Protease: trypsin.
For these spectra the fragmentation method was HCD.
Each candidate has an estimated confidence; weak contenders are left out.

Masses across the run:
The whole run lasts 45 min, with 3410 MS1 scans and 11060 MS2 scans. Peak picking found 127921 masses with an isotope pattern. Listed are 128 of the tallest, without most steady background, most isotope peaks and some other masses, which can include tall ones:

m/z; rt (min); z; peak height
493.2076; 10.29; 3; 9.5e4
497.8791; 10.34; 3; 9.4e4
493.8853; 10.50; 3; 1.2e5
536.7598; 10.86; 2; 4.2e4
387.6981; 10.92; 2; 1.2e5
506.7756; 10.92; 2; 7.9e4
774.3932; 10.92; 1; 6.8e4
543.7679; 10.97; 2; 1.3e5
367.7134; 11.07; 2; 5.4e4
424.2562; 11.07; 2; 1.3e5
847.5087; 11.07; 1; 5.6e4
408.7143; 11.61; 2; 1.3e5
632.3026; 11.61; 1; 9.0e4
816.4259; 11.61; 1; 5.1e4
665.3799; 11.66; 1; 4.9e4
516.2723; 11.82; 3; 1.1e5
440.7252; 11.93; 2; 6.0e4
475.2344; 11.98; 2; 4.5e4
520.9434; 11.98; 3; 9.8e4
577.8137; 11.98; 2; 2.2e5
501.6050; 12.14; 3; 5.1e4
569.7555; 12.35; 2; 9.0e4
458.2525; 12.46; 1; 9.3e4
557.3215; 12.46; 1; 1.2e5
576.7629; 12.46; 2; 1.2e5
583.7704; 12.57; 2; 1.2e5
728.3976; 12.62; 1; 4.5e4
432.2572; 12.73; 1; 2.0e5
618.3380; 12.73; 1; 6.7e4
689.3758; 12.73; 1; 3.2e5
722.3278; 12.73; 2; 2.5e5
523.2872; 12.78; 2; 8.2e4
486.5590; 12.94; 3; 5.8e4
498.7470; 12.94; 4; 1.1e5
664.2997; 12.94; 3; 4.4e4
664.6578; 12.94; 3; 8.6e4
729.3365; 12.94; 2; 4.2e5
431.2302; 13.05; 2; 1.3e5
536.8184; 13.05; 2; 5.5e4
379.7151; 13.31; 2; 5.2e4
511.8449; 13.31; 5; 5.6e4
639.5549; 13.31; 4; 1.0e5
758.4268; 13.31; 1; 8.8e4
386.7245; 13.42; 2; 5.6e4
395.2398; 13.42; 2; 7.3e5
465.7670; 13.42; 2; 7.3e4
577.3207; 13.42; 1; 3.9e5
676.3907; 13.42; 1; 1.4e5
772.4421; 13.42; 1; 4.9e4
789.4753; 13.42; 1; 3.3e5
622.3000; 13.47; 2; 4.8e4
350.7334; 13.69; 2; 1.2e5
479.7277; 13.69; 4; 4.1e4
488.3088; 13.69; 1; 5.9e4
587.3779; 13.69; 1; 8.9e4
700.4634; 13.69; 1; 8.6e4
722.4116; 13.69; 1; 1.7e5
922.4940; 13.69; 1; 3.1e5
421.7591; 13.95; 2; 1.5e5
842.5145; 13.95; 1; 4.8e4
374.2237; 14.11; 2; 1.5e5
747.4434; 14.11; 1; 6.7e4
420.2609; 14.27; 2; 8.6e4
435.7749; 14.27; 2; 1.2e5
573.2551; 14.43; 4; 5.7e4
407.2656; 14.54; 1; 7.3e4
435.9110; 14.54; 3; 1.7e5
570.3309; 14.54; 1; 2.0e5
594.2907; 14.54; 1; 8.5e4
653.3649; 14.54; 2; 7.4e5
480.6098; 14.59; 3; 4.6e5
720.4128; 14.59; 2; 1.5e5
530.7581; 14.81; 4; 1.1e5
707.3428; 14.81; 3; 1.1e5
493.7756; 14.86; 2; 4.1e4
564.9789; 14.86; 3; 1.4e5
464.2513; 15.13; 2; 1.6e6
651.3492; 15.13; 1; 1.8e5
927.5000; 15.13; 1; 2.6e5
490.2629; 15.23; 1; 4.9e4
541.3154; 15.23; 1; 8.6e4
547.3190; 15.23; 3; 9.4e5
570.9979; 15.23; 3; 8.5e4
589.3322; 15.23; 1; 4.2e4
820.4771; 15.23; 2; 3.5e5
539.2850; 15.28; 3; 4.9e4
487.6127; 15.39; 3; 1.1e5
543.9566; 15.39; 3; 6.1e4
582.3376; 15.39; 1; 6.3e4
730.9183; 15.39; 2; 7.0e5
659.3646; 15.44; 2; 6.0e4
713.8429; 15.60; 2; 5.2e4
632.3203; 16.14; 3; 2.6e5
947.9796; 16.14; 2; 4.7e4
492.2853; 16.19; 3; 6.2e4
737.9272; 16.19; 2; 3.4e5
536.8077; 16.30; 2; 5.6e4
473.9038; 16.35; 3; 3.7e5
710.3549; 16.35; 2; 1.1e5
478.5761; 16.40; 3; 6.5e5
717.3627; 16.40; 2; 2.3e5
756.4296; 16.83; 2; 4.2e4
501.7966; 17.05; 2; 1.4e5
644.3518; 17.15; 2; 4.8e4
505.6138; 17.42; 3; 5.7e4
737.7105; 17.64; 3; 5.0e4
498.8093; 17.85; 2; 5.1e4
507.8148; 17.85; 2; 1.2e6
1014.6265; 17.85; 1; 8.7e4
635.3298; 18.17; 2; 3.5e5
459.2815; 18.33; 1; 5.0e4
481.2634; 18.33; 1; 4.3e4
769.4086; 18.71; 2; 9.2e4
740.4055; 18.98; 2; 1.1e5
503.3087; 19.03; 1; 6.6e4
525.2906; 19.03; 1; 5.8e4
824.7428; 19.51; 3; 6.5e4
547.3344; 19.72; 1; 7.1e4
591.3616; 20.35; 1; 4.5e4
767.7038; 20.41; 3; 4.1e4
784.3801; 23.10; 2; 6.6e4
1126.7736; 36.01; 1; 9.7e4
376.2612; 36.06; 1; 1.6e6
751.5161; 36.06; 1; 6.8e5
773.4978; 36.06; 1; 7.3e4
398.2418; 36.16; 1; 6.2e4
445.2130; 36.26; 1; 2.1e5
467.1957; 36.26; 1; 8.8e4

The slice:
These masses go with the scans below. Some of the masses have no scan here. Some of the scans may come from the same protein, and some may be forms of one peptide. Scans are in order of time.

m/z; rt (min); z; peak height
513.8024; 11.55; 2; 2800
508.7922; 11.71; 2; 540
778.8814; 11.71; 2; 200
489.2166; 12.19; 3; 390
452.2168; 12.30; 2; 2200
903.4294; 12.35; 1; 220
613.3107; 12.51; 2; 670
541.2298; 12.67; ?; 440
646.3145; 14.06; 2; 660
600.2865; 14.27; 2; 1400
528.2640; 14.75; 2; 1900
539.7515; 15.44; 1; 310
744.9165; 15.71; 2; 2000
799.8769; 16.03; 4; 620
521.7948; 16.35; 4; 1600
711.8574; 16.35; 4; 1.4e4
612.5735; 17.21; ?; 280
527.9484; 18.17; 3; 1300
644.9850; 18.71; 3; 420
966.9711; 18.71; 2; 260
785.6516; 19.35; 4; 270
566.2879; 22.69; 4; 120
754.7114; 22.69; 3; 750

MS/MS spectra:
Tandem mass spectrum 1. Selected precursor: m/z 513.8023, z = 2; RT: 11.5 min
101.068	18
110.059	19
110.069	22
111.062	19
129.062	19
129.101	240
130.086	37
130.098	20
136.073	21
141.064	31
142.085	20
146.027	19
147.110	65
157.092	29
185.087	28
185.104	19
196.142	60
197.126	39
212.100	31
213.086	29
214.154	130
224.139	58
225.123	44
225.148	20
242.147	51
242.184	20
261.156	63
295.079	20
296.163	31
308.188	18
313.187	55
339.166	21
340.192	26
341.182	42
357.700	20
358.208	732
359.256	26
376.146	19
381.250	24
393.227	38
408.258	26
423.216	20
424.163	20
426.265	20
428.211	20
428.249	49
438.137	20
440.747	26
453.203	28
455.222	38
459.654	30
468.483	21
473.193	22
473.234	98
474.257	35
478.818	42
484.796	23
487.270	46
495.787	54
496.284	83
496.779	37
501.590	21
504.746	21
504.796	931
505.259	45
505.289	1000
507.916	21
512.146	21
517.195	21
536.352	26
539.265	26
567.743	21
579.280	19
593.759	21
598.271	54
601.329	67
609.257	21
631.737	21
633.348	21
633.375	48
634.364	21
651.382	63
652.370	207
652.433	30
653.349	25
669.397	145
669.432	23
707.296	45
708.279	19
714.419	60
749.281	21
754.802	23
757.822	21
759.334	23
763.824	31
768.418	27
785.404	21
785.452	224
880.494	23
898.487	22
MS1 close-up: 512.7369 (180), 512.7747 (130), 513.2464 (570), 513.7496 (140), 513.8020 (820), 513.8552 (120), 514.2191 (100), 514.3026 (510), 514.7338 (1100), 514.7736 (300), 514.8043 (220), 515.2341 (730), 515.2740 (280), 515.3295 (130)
Peptide: QLALKDPNK (99%)
Identified fragments: precursor-NH3²⁺ = 505.289; precursor-H2O²⁺ = 504.796; y3 = 358.208; y1-H2O = 129.101; y7 = 785.452; b6-NH3 = 652.370; b6 = 669.397; a2 = 214.154; y4 = 473.234; y5 = 601.329; y1 = 147.110; y2 = 261.156; b6-H2O = 651.382; y6 = 714.419; b2-H2O = 224.139; b3 = 313.187; b2 = 242.147; int ALKD = 428.249; b2-NH3 = 225.123; y3-NH3 = 341.182; y7²⁺ = 393.227; y4-H2O = 455.222; y1-NH3 = 130.086; b3-NH3 = 296.163; int DP = 213.086; y7-NH3 = 768.418; b4-H2O = 408.258; b5-H2O = 536.352; b8²⁺ = 440.747; b8 = 880.494; b4 = 426.265; int LK = 242.184

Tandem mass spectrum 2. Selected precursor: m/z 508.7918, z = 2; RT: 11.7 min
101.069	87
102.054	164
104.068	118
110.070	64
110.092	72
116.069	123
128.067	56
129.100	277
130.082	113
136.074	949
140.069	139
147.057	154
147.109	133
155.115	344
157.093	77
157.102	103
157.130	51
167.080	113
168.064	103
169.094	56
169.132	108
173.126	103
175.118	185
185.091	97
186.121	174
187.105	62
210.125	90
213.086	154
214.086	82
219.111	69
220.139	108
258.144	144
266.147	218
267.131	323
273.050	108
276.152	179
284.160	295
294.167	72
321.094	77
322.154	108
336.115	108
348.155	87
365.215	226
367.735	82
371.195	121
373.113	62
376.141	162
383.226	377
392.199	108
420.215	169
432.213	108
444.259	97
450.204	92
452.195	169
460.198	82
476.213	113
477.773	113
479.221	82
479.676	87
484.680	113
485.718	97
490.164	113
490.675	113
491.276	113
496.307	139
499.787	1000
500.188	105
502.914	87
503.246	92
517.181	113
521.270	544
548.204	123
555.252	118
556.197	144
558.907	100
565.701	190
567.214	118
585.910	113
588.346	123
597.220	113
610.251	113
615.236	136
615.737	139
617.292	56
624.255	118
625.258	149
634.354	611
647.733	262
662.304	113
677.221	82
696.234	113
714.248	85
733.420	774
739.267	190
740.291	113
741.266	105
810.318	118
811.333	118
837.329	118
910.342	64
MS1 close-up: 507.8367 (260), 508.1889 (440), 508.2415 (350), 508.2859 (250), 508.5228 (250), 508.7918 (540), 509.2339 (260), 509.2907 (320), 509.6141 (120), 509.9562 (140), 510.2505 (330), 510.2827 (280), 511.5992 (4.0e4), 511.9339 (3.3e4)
Peptide: (+26)-EKVLTSSAR (85%)
Identified fragments: precursor-H2O²⁺ = 499.787; y7 = 733.420; y6 = 634.354; y5 = 521.270; b3 = 383.226; b2-NH3 = 267.131; b2 = 284.160; b3-H2O = 365.215; b2-H2O = 266.147; y1 = 175.118; y4 = 420.215; immonium E = 102.054; b4 = 496.307

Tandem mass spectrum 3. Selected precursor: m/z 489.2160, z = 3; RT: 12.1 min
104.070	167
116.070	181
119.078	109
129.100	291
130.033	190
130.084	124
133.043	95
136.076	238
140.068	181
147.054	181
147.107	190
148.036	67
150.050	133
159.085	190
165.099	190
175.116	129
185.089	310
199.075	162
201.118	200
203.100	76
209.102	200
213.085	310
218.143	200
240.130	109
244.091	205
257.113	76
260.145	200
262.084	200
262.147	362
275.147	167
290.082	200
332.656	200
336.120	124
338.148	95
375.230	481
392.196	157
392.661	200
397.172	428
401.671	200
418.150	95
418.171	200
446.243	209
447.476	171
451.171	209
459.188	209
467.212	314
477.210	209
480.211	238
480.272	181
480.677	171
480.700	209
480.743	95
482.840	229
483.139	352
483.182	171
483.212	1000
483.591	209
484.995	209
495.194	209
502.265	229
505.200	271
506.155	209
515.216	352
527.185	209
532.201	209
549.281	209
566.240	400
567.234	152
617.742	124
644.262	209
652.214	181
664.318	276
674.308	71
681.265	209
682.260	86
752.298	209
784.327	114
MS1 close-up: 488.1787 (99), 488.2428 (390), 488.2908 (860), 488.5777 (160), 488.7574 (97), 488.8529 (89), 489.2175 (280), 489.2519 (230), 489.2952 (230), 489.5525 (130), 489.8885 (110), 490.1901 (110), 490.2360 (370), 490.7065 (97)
Peptide: TFHEASEDC(pam)ISR (90%)
Identified fragments: precursor-H2O³⁺ = 483.212; y3 = 375.230; y6²⁺ = 397.172; y2 = 262.147; b4 = 515.216; y8-H2O²⁺ = 467.212; y5 = 664.318; b8²⁺ = 459.188; int SEDC(pam) = 506.155; int EDC(pam)I = 532.201; y4 = 549.281; y5²⁺ = 332.656; b7-H2O²⁺ = 392.661; b7²⁺ = 401.671; y4²⁺ = 275.147; y1 = 175.116; b7-H2O = 784.327

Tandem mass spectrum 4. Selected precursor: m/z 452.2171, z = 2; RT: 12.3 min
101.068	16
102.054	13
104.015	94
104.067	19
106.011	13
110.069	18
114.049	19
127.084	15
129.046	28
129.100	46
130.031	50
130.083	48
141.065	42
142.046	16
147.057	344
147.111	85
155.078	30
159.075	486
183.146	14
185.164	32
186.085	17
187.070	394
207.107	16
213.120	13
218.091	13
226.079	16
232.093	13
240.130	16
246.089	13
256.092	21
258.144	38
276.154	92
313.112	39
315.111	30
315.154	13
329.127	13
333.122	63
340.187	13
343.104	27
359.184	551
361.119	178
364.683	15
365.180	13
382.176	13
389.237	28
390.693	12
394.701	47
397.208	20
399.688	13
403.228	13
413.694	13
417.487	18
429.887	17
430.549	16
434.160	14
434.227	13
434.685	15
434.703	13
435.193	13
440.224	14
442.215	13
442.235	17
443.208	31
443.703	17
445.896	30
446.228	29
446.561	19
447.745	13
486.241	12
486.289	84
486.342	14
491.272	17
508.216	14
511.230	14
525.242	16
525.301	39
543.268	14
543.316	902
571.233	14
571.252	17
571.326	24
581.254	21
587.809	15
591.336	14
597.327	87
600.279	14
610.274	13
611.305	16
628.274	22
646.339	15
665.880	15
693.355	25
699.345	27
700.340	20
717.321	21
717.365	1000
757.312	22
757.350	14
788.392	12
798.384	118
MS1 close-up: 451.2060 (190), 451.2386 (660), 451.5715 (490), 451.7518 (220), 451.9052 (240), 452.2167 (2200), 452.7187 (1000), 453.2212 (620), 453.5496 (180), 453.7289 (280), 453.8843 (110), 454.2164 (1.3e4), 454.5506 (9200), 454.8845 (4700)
Peptide: DAC(pam)GPLEK (90%)
Identified fragments: y6 = 717.365; y5 = 543.316; y6²⁺ = 359.184; a2 = 159.075; b2 = 187.070; b3 = 361.119; y2 = 276.154; y1 = 147.111; y4 = 486.289; a3 = 333.122; y7²⁺ = 394.701; y5-H2O = 525.301; y2-H2O = 258.144; precursor-H2O²⁺ = 443.208; y3 = 389.237; y6-H2O = 699.345; b3-H2O = 343.104; b6 = 628.274; b7 = 757.312; y6-NH3 = 700.340; int GPLE = 397.208; precursor-NH3²⁺ = 443.703; a6 = 600.279; int PLE = 340.187; b6-H2O = 610.274; int AC(pam) = 246.089; immonium E = 102.054; int C(pam)GP = 329.127; y7 = 788.392

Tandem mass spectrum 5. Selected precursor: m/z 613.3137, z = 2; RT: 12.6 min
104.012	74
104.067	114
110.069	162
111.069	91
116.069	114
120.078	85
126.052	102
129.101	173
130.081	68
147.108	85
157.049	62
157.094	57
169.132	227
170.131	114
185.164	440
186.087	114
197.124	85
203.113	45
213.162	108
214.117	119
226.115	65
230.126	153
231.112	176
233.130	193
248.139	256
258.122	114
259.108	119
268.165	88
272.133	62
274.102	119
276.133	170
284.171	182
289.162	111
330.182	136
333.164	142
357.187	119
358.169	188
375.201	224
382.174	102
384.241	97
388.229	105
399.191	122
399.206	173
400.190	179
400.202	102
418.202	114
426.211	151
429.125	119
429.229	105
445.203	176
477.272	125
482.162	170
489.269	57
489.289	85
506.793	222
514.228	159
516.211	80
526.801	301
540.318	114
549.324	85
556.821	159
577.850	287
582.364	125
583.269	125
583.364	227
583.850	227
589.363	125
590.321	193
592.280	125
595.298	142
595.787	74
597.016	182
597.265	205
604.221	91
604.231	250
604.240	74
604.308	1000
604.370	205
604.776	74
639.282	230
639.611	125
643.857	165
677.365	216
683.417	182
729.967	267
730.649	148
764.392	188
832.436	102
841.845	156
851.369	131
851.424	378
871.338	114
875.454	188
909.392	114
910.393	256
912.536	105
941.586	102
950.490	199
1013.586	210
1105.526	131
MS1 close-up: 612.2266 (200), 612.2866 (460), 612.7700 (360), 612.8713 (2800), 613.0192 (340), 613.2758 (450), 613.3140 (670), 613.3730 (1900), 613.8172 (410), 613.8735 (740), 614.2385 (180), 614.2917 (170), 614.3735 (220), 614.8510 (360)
Peptide: QFVSSSTTVNR (99%)
Identified fragments: precursor-H2O²⁺ = 604.308; y8 = 851.424; a2 = 248.139; b3 = 375.201; y6 = 677.365; y9 = 950.490; y5 = 590.321; b3-NH3 = 358.169; y7 = 764.392; b4-NH3 = 445.203; b2 = 276.133; y8²⁺ = 426.211; y6-H2O²⁺ = 330.182; b2-NH3 = 259.108; b3-H2O = 357.187; b2-H2O = 258.122; y2 = 289.162; y3 = 388.229; y2-NH3 = 272.133; y4 = 489.269

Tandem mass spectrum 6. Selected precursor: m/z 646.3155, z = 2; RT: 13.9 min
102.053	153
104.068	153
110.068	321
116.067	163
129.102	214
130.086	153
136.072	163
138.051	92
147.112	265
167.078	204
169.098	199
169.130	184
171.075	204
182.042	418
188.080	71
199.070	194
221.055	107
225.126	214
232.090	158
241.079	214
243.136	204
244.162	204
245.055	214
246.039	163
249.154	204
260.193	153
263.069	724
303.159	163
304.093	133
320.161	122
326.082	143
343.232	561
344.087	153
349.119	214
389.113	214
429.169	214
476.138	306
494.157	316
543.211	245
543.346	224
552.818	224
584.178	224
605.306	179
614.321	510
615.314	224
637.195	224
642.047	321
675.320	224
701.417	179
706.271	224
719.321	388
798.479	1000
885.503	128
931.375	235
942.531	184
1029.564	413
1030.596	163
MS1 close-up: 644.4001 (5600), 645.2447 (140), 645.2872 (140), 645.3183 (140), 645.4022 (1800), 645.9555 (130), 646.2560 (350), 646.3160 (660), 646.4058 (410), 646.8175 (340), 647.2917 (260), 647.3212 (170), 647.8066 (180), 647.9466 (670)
Peptide: DM(ox)SGSPASSIPVK (99%)
Identified fragments: y8 = 798.479; b2 = 263.069; y3 = 343.232; y11 = 1029.564; b5 = 494.157; b5-H2O = 476.138; y1 = 147.112; b10-H2O = 931.375; y5 = 543.346; y1-H2O = 129.102; b2-H2O = 245.055; b4-H2O = 389.113; b2-CH4SO = 199.070; y10 = 942.531; y7 = 701.417; int SGS = 232.090; y1-NH3 = 130.086; y9 = 885.503

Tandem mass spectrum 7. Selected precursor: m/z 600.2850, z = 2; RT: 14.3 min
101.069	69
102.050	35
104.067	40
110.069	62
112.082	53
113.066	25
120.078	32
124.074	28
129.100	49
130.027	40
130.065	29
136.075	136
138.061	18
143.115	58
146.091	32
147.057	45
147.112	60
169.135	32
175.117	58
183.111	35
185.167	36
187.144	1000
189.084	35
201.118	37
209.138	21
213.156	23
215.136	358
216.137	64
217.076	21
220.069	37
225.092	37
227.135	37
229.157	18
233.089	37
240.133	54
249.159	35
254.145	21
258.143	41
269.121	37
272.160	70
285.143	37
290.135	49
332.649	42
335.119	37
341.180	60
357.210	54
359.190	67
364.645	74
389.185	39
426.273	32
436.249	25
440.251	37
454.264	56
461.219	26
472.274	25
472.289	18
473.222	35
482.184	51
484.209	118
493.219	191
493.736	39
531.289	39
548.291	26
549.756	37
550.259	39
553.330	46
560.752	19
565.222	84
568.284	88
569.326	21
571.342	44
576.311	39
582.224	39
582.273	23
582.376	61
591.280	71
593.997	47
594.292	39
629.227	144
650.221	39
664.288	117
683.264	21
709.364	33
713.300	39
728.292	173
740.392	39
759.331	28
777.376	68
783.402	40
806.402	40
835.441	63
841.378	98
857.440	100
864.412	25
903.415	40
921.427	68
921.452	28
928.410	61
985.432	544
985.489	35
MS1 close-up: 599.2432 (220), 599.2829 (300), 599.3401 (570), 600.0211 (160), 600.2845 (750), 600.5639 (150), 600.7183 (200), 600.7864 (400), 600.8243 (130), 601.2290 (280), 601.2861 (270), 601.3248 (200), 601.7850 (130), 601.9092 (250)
Peptide: TLGSIVM(ox)M(ox)C(cam)R (99%)
Identified fragments: a2 = 187.144; y8 = 985.432; b2 = 215.136; y8²⁺ = 493.219; y5 = 728.292; y4 = 629.227; y8-H2O²⁺ = 484.209; y5-CH4SO = 664.288; y6 = 841.378; precursor-CH4SO²⁺ = 568.284; y4-CH4SO = 565.222; y5²⁺ = 364.645; precursor-H2O²⁺ = 591.280; b3 = 272.160; y8-CH4SO = 921.427; y6-CH4SO = 777.376; b4 = 359.190; b2+i = 216.137; y7 = 928.410; b4-H2O = 341.180; y1 = 175.117; b5-H2O = 454.264; int GSIV = 357.210; int LGS-H2O = 240.133; y3 = 482.184; b6-H2O = 553.330; b6 = 571.342; y5-CH4SO²⁺ = 332.649; int LGS = 258.143; y9²⁺+i = 550.259; y9²⁺ = 549.756; y8-CH4SO²⁺ = 461.219; b5 = 472.274; y7-CH4SO = 864.412

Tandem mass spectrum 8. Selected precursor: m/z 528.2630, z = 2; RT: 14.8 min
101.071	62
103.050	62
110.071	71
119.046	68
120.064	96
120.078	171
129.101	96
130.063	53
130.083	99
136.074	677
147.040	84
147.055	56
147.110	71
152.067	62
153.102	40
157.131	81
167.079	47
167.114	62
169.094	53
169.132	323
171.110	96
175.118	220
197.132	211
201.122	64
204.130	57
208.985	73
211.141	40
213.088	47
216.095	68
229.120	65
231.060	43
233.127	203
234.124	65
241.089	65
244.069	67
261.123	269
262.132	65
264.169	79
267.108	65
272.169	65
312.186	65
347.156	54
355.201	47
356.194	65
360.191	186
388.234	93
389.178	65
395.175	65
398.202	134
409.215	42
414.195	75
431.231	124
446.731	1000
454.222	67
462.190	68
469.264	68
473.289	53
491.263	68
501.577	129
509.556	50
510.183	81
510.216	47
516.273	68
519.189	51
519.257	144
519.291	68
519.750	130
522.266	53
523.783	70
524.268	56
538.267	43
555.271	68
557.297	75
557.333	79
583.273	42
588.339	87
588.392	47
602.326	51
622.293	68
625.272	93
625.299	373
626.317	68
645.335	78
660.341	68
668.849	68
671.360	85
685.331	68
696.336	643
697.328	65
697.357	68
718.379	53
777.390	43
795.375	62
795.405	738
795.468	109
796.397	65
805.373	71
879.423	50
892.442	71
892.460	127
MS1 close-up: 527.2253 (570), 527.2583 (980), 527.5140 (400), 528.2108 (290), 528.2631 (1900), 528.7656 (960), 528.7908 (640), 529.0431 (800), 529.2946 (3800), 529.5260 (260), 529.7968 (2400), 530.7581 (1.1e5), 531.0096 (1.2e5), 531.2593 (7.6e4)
Peptide: YPVASFTDR (99%)
Identified fragments: y8²⁺ = 446.731; y7 = 795.405; immonium Y = 136.074; y6 = 696.336; y5 = 625.299; b2 = 261.123; y1 = 175.118; a2 = 233.127; b3 = 360.191; immonium F = 120.078; precursor-H2O²⁺ = 519.257; y7²⁺ = 398.202; precursor-NH3²⁺ = 519.750; y8 = 892.460; b4 = 431.231; int PVAS = 355.201; y4 = 538.267; y7-H2O = 777.390

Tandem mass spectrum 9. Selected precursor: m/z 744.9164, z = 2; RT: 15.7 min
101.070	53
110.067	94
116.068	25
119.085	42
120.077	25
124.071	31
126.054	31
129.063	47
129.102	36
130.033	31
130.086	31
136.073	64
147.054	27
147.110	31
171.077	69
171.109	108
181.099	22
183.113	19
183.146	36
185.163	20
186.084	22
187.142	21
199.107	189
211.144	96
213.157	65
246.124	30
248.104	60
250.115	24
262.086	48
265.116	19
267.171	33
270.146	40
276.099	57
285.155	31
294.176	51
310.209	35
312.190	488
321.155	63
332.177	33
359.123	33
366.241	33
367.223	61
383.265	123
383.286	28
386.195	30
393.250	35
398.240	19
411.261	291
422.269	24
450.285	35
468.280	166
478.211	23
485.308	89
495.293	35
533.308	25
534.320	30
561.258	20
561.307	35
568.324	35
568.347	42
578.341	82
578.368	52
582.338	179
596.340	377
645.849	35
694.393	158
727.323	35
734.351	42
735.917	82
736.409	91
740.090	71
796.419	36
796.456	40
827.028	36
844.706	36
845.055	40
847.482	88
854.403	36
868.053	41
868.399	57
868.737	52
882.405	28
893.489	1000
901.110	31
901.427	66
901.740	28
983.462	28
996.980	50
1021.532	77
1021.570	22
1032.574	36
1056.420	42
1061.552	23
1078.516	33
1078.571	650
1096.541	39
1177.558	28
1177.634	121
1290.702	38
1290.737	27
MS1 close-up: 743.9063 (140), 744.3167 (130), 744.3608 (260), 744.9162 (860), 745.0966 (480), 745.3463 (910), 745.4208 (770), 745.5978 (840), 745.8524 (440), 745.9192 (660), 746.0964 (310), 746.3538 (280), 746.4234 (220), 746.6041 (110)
Peptide: no peptide assigned

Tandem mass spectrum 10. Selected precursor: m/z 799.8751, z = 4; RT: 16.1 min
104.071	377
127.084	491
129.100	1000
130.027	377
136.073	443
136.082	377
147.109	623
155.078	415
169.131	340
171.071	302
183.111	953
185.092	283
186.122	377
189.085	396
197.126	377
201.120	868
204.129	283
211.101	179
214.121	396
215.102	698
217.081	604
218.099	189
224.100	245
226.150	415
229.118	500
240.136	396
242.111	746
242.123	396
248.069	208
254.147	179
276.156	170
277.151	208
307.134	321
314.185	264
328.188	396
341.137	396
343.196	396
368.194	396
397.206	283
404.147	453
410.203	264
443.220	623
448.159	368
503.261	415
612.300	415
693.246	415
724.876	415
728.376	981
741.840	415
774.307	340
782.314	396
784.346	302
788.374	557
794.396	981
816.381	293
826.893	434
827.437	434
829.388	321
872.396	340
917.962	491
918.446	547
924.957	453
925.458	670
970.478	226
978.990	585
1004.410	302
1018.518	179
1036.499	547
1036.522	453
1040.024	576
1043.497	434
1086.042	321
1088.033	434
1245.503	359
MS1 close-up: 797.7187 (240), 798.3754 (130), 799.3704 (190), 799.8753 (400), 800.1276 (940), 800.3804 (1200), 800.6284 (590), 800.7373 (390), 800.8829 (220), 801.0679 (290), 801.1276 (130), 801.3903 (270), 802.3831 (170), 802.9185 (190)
Peptide: SEGSSC(cam)ALESPGSVPVGIC(pam)HGSLGEPQGNQGK (35%)
Identified fragments: y1-H2O = 129.100; y7 = 728.376; y18²⁺+i = 925.458; b2 = 217.081; y18²⁺ = 924.957; y16²⁺ = 826.893; y5 = 503.261; y14²⁺ = 741.840; a2 = 189.085; y2-H2O = 186.122; b5 = 448.159; b8-H2O = 774.307; y22-H2O²⁺ = 1086.042; y3-H2O = 314.185

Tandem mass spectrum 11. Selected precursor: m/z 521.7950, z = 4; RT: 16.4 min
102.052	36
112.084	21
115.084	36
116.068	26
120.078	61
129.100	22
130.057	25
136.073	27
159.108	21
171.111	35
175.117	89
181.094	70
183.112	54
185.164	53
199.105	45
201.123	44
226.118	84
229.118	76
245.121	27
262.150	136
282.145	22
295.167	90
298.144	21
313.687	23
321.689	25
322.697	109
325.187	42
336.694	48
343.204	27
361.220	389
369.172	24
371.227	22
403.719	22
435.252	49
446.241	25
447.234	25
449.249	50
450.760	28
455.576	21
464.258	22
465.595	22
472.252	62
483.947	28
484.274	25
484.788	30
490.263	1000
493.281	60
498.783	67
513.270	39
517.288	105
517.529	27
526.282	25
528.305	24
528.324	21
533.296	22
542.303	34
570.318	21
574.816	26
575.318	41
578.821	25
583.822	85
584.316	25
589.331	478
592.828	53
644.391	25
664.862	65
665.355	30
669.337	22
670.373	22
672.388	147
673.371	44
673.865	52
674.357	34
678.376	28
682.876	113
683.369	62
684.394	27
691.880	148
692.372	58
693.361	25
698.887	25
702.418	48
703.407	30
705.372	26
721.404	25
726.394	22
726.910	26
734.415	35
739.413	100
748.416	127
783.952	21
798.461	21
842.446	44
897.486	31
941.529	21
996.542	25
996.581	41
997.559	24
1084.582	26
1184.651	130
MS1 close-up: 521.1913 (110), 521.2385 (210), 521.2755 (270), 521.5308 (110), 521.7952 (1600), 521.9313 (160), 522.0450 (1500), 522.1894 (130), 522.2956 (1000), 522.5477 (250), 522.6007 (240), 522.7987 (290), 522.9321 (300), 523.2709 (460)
Peptide: QIVE(-h2o)SFVPRIC(cam)ALVIDSR (20%) or QIVES(-h2o)FVPRIC(cam)ALVIDSR (15%)
Too few site-determining ions to place the modification firmly.
Identified fragments (first sequence): y4 = 490.263; y5 = 589.331; b12²⁺ = 691.880; y2 = 262.150; y10-H2O = 1184.651; b13²⁺ = 748.416; precursor-H2O⁴⁺ = 517.288; b13-H2O²⁺ = 739.413; y5²⁺ = 295.167; y1 = 175.117; int ID = 229.118; y4-H2O = 472.252; immonium F = 120.078; y10-H2O²⁺ = 592.828; y6 = 702.418; int ID-CO = 201.123; y2-NH3 = 245.121; y6-NH3²⁺ = 343.204; precursor-NH3⁴⁺ = 517.529; y6-H2O = 684.394; b6-NH3 = 669.337

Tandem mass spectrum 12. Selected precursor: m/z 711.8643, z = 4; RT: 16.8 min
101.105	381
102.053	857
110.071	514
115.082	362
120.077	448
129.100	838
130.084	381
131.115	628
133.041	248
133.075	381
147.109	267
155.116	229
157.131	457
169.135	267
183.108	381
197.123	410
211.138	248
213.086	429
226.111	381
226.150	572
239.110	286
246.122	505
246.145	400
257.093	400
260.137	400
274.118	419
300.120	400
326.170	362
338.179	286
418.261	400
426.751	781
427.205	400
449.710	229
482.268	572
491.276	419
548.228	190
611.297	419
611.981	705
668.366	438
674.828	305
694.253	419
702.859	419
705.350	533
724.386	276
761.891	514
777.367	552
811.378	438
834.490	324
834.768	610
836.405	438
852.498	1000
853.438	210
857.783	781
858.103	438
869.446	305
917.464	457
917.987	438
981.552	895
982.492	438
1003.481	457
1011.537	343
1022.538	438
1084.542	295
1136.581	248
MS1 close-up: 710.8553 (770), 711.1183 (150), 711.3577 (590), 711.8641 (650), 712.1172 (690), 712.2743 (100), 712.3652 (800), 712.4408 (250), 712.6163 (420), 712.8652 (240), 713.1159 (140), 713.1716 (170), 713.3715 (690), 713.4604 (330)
Peptide: LC(cam)AGC(cam)PK(me)PIPVDSPDLEEPLSHSIAK (35%)
Identified fragments: y8 = 852.498; y9 = 981.552; y8²⁺ = 426.751; y24³⁺ = 857.783; y17³⁺ = 611.981; y9-H2O²⁺ = 482.268; b13²⁺ = 705.350; immonium H = 110.071; y14²⁺ = 761.891; y17²⁺ = 917.464; b15²⁺ = 811.378; y19²⁺ = 1022.538; b2 = 274.118; y9²⁺ = 491.276; int DSP = 300.120; y4 = 418.261; y1-NH3 = 130.084; int PDL = 326.170; y8-H2O = 834.490; b8²⁺ = 449.710

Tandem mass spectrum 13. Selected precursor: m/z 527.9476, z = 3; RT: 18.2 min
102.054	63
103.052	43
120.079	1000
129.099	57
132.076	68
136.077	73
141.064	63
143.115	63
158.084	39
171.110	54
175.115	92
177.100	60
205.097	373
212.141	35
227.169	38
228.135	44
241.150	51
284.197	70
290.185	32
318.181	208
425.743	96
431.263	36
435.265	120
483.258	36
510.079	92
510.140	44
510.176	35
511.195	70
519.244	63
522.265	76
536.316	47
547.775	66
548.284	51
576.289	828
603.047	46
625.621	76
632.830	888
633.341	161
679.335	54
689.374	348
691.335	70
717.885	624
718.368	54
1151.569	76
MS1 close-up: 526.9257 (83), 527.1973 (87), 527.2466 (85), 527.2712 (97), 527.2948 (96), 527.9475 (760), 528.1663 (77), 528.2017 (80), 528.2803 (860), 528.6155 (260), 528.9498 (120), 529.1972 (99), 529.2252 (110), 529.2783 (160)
Peptide: FGLLGEDGEKTFLR (99%)
Identified fragments: immonium F = 120.079; y11²⁺ = 632.830; y10²⁺ = 576.289; y13²⁺ = 717.885; b2 = 205.097; y12²⁺ = 689.374; b3 = 318.181; y3 = 435.265; y7²⁺ = 425.743; precursor-NH3³⁺ = 522.265; y10 = 1151.569; int GLL = 284.197; y9²⁺ = 547.775; immonium E = 102.054; a2 = 177.100; y4 = 536.316; b4 = 431.263; y8²⁺ = 483.258; a3 = 290.185

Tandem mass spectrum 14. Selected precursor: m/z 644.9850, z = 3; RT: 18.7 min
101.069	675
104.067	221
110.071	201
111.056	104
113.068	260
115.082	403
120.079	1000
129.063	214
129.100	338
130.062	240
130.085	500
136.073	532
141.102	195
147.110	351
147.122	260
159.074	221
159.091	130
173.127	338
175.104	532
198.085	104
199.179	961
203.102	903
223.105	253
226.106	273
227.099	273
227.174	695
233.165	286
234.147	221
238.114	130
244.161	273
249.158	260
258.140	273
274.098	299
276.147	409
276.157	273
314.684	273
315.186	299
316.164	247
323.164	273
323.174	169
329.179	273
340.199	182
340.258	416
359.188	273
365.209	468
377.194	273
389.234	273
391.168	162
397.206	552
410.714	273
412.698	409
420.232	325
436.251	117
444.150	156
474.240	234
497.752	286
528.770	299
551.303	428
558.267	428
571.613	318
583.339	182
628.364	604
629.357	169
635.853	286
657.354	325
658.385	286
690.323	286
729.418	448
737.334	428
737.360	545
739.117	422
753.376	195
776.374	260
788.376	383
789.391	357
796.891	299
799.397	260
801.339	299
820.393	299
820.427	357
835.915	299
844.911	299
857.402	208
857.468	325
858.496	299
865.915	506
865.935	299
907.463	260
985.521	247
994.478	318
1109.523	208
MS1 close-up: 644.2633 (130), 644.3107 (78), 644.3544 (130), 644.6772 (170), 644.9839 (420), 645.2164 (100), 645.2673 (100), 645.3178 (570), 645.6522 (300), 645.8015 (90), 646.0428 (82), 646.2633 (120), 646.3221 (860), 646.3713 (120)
Peptide: TTPPQLDADSSYFLYSK (99%)
Identified fragments: immonium F = 120.079; b2 = 203.102; immonium Q = 101.069; b4 = 397.206; immonium Y = 136.073; a2 = 175.104; y15²⁺ = 865.915; y1-NH3 = 130.085; y6 = 820.427; y1 = 147.110; y5 = 657.354; y8 = 994.478; y8²⁺ = 497.752; y5²⁺ = 329.179; y6²⁺ = 410.714; y7 = 907.463; y2 = 234.147; y15-NH3²⁺ = 857.402; y9 = 1109.523; b7 = 753.376; int PPQL = 436.251

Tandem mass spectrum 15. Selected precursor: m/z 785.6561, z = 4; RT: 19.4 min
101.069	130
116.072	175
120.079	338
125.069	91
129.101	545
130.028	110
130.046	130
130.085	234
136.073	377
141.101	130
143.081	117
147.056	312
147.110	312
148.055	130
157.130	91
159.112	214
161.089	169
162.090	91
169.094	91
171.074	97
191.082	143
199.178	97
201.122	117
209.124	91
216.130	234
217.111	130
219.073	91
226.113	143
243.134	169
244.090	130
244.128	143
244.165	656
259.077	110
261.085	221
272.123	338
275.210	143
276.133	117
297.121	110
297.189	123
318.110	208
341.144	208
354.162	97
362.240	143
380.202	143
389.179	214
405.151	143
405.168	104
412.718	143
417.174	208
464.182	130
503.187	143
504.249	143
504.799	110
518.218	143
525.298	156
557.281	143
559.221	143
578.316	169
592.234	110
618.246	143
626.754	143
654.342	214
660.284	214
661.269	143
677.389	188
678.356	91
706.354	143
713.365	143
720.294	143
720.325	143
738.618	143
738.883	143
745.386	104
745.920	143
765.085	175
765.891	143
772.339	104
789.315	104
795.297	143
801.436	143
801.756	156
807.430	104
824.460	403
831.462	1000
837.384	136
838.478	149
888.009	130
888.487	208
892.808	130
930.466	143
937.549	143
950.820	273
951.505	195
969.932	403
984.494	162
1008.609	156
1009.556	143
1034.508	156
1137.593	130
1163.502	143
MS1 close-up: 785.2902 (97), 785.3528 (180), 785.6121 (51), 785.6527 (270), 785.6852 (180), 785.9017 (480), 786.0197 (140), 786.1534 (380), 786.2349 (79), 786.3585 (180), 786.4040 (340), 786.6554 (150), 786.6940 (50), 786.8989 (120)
Peptide: STTC(pam)QQQM(ox)QELLPAKDIEALFVSESKK (90%)
Identified fragments: y15²⁺ = 831.462; y7 = 824.460; immonium F = 120.079; b3-H2O = 272.123; y1 = 147.110; y24³⁺ = 950.820; y1-NH3 = 130.085; y6 = 677.389; a2 = 161.089; y5 = 578.316; y25³⁺ = 984.494; y2 = 275.210; y3 = 362.240; y24⁴⁺ = 713.365; b6 = 720.294; y8 = 937.549; b4 = 464.182; y16²⁺ = 888.009; y23³⁺ = 892.808; y10 = 1137.593; y9²⁺ = 504.799; b5 = 592.234; y21³⁺ = 807.430; b2-H2O = 171.074

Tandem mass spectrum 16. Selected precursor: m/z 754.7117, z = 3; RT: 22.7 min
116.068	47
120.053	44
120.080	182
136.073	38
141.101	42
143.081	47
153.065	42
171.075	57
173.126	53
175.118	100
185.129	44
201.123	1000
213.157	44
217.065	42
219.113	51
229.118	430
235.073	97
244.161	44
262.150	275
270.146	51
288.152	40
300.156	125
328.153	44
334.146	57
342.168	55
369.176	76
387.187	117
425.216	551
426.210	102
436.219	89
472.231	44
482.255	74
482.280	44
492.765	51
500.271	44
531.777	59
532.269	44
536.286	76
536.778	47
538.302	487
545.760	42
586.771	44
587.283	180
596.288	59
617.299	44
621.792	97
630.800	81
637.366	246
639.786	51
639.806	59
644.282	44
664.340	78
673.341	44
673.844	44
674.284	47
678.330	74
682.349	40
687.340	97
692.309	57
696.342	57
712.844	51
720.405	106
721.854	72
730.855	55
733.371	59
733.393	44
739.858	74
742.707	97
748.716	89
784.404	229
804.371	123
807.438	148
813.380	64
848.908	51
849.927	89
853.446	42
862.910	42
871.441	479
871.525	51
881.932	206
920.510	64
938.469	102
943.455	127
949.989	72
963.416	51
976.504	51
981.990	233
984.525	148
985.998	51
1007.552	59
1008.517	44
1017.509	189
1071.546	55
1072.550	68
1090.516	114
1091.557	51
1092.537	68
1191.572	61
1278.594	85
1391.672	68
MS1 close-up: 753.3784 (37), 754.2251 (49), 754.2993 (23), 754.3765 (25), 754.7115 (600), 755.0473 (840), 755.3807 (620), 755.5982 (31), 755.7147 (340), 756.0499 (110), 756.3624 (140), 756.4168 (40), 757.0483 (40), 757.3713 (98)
Peptide: DLASLGRDDFTSLSM(ox)VLYSR (99%)
Identified fragments: a2 = 201.123; y3 = 425.216; y4 = 538.302; y7 = 871.441; b2 = 229.118; y2 = 262.150; y5 = 637.366; y17²⁺ = 981.990; y6 = 784.404; y15²⁺ = 881.932; y18²⁺ = 1017.509; immonium F = 120.080; b11-H2O²⁺ = 587.283; y7-CH4SO = 807.438; y8 = 984.525; b9 = 943.455; b3 = 300.156; b15-H2O²⁺ = 804.371; b4 = 387.187; b10 = 1090.516; y6-CH4SO = 720.405; y16²⁺ = 938.469; y1 = 175.118; b13-H2O²⁺ = 687.340; y7²⁺ = 436.219; precursor-H2O³⁺ = 748.716; y15-CH4SO²⁺ = 849.927; b12 = 1278.594; b12-H2O²⁺ = 630.800; b4-H2O = 369.176; y9²⁺ = 536.286; b5-H2O = 482.255; b14²⁺ = 739.858; y17-CH4SO²⁺ = 949.989; y9+i = 1072.550; b13 = 1391.672; b15²⁺ = 813.380; b11 = 1191.572; b11²⁺ = 596.288; b12²⁺ = 639.806; precursor-CH4SO³⁺ = 733.371; y9-CH4SO = 1007.552; int SM(ox)V = 334.146; b13²⁺ = 696.342; b14-H2O²⁺ = 730.855; y9 = 1071.546; y8²⁺ = 492.765; int LA = 185.129; b9²⁺ = 472.231; b5 = 500.271; b10²⁺ = 545.760; b16²⁺ = 862.910; immonium Y = 136.073

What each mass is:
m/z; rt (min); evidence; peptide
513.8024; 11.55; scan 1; QLALKDPNK
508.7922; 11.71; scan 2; (+26)-EKVLTSSAR
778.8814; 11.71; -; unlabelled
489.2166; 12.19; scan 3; TFHEASEDC(pam)ISR
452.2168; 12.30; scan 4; DAC(pam)GPLEK
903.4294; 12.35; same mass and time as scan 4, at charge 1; DAC(pam)GPLEK
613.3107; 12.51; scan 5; QFVSSSTTVNR
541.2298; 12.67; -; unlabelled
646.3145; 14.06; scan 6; DM(ox)SGSPASSIPVK
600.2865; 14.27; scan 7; TLGSIVM(ox)M(ox)C(cam)R
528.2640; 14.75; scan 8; YPVASFTDR
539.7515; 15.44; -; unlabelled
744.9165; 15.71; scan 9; unlabelled
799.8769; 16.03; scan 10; SEGSSC(cam)ALESPGSVPVGIC(pam)HGSLGEPQGNQGK (only a guess)
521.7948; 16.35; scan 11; QIVE(-h2o)SFVPRIC(cam)ALVIDSR (only a guess)
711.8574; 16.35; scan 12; LC(cam)AGC(cam)PK(me)PIPVDSPDLEEPLSHSIAK (only a guess)
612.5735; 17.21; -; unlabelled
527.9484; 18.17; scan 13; FGLLGEDGEKTFLR
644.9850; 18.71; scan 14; TTPPQLDADSSYFLYSK
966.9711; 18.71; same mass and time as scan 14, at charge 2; TTPPQLDADSSYFLYSK
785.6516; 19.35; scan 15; STTC(pam)QQQM(ox)QELLPAKDIEALFVSESKK
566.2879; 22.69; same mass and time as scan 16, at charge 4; DLASLGRDDFTSLSM(ox)VLYSR
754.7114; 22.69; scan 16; DLASLGRDDFTSLSM(ox)VLYSR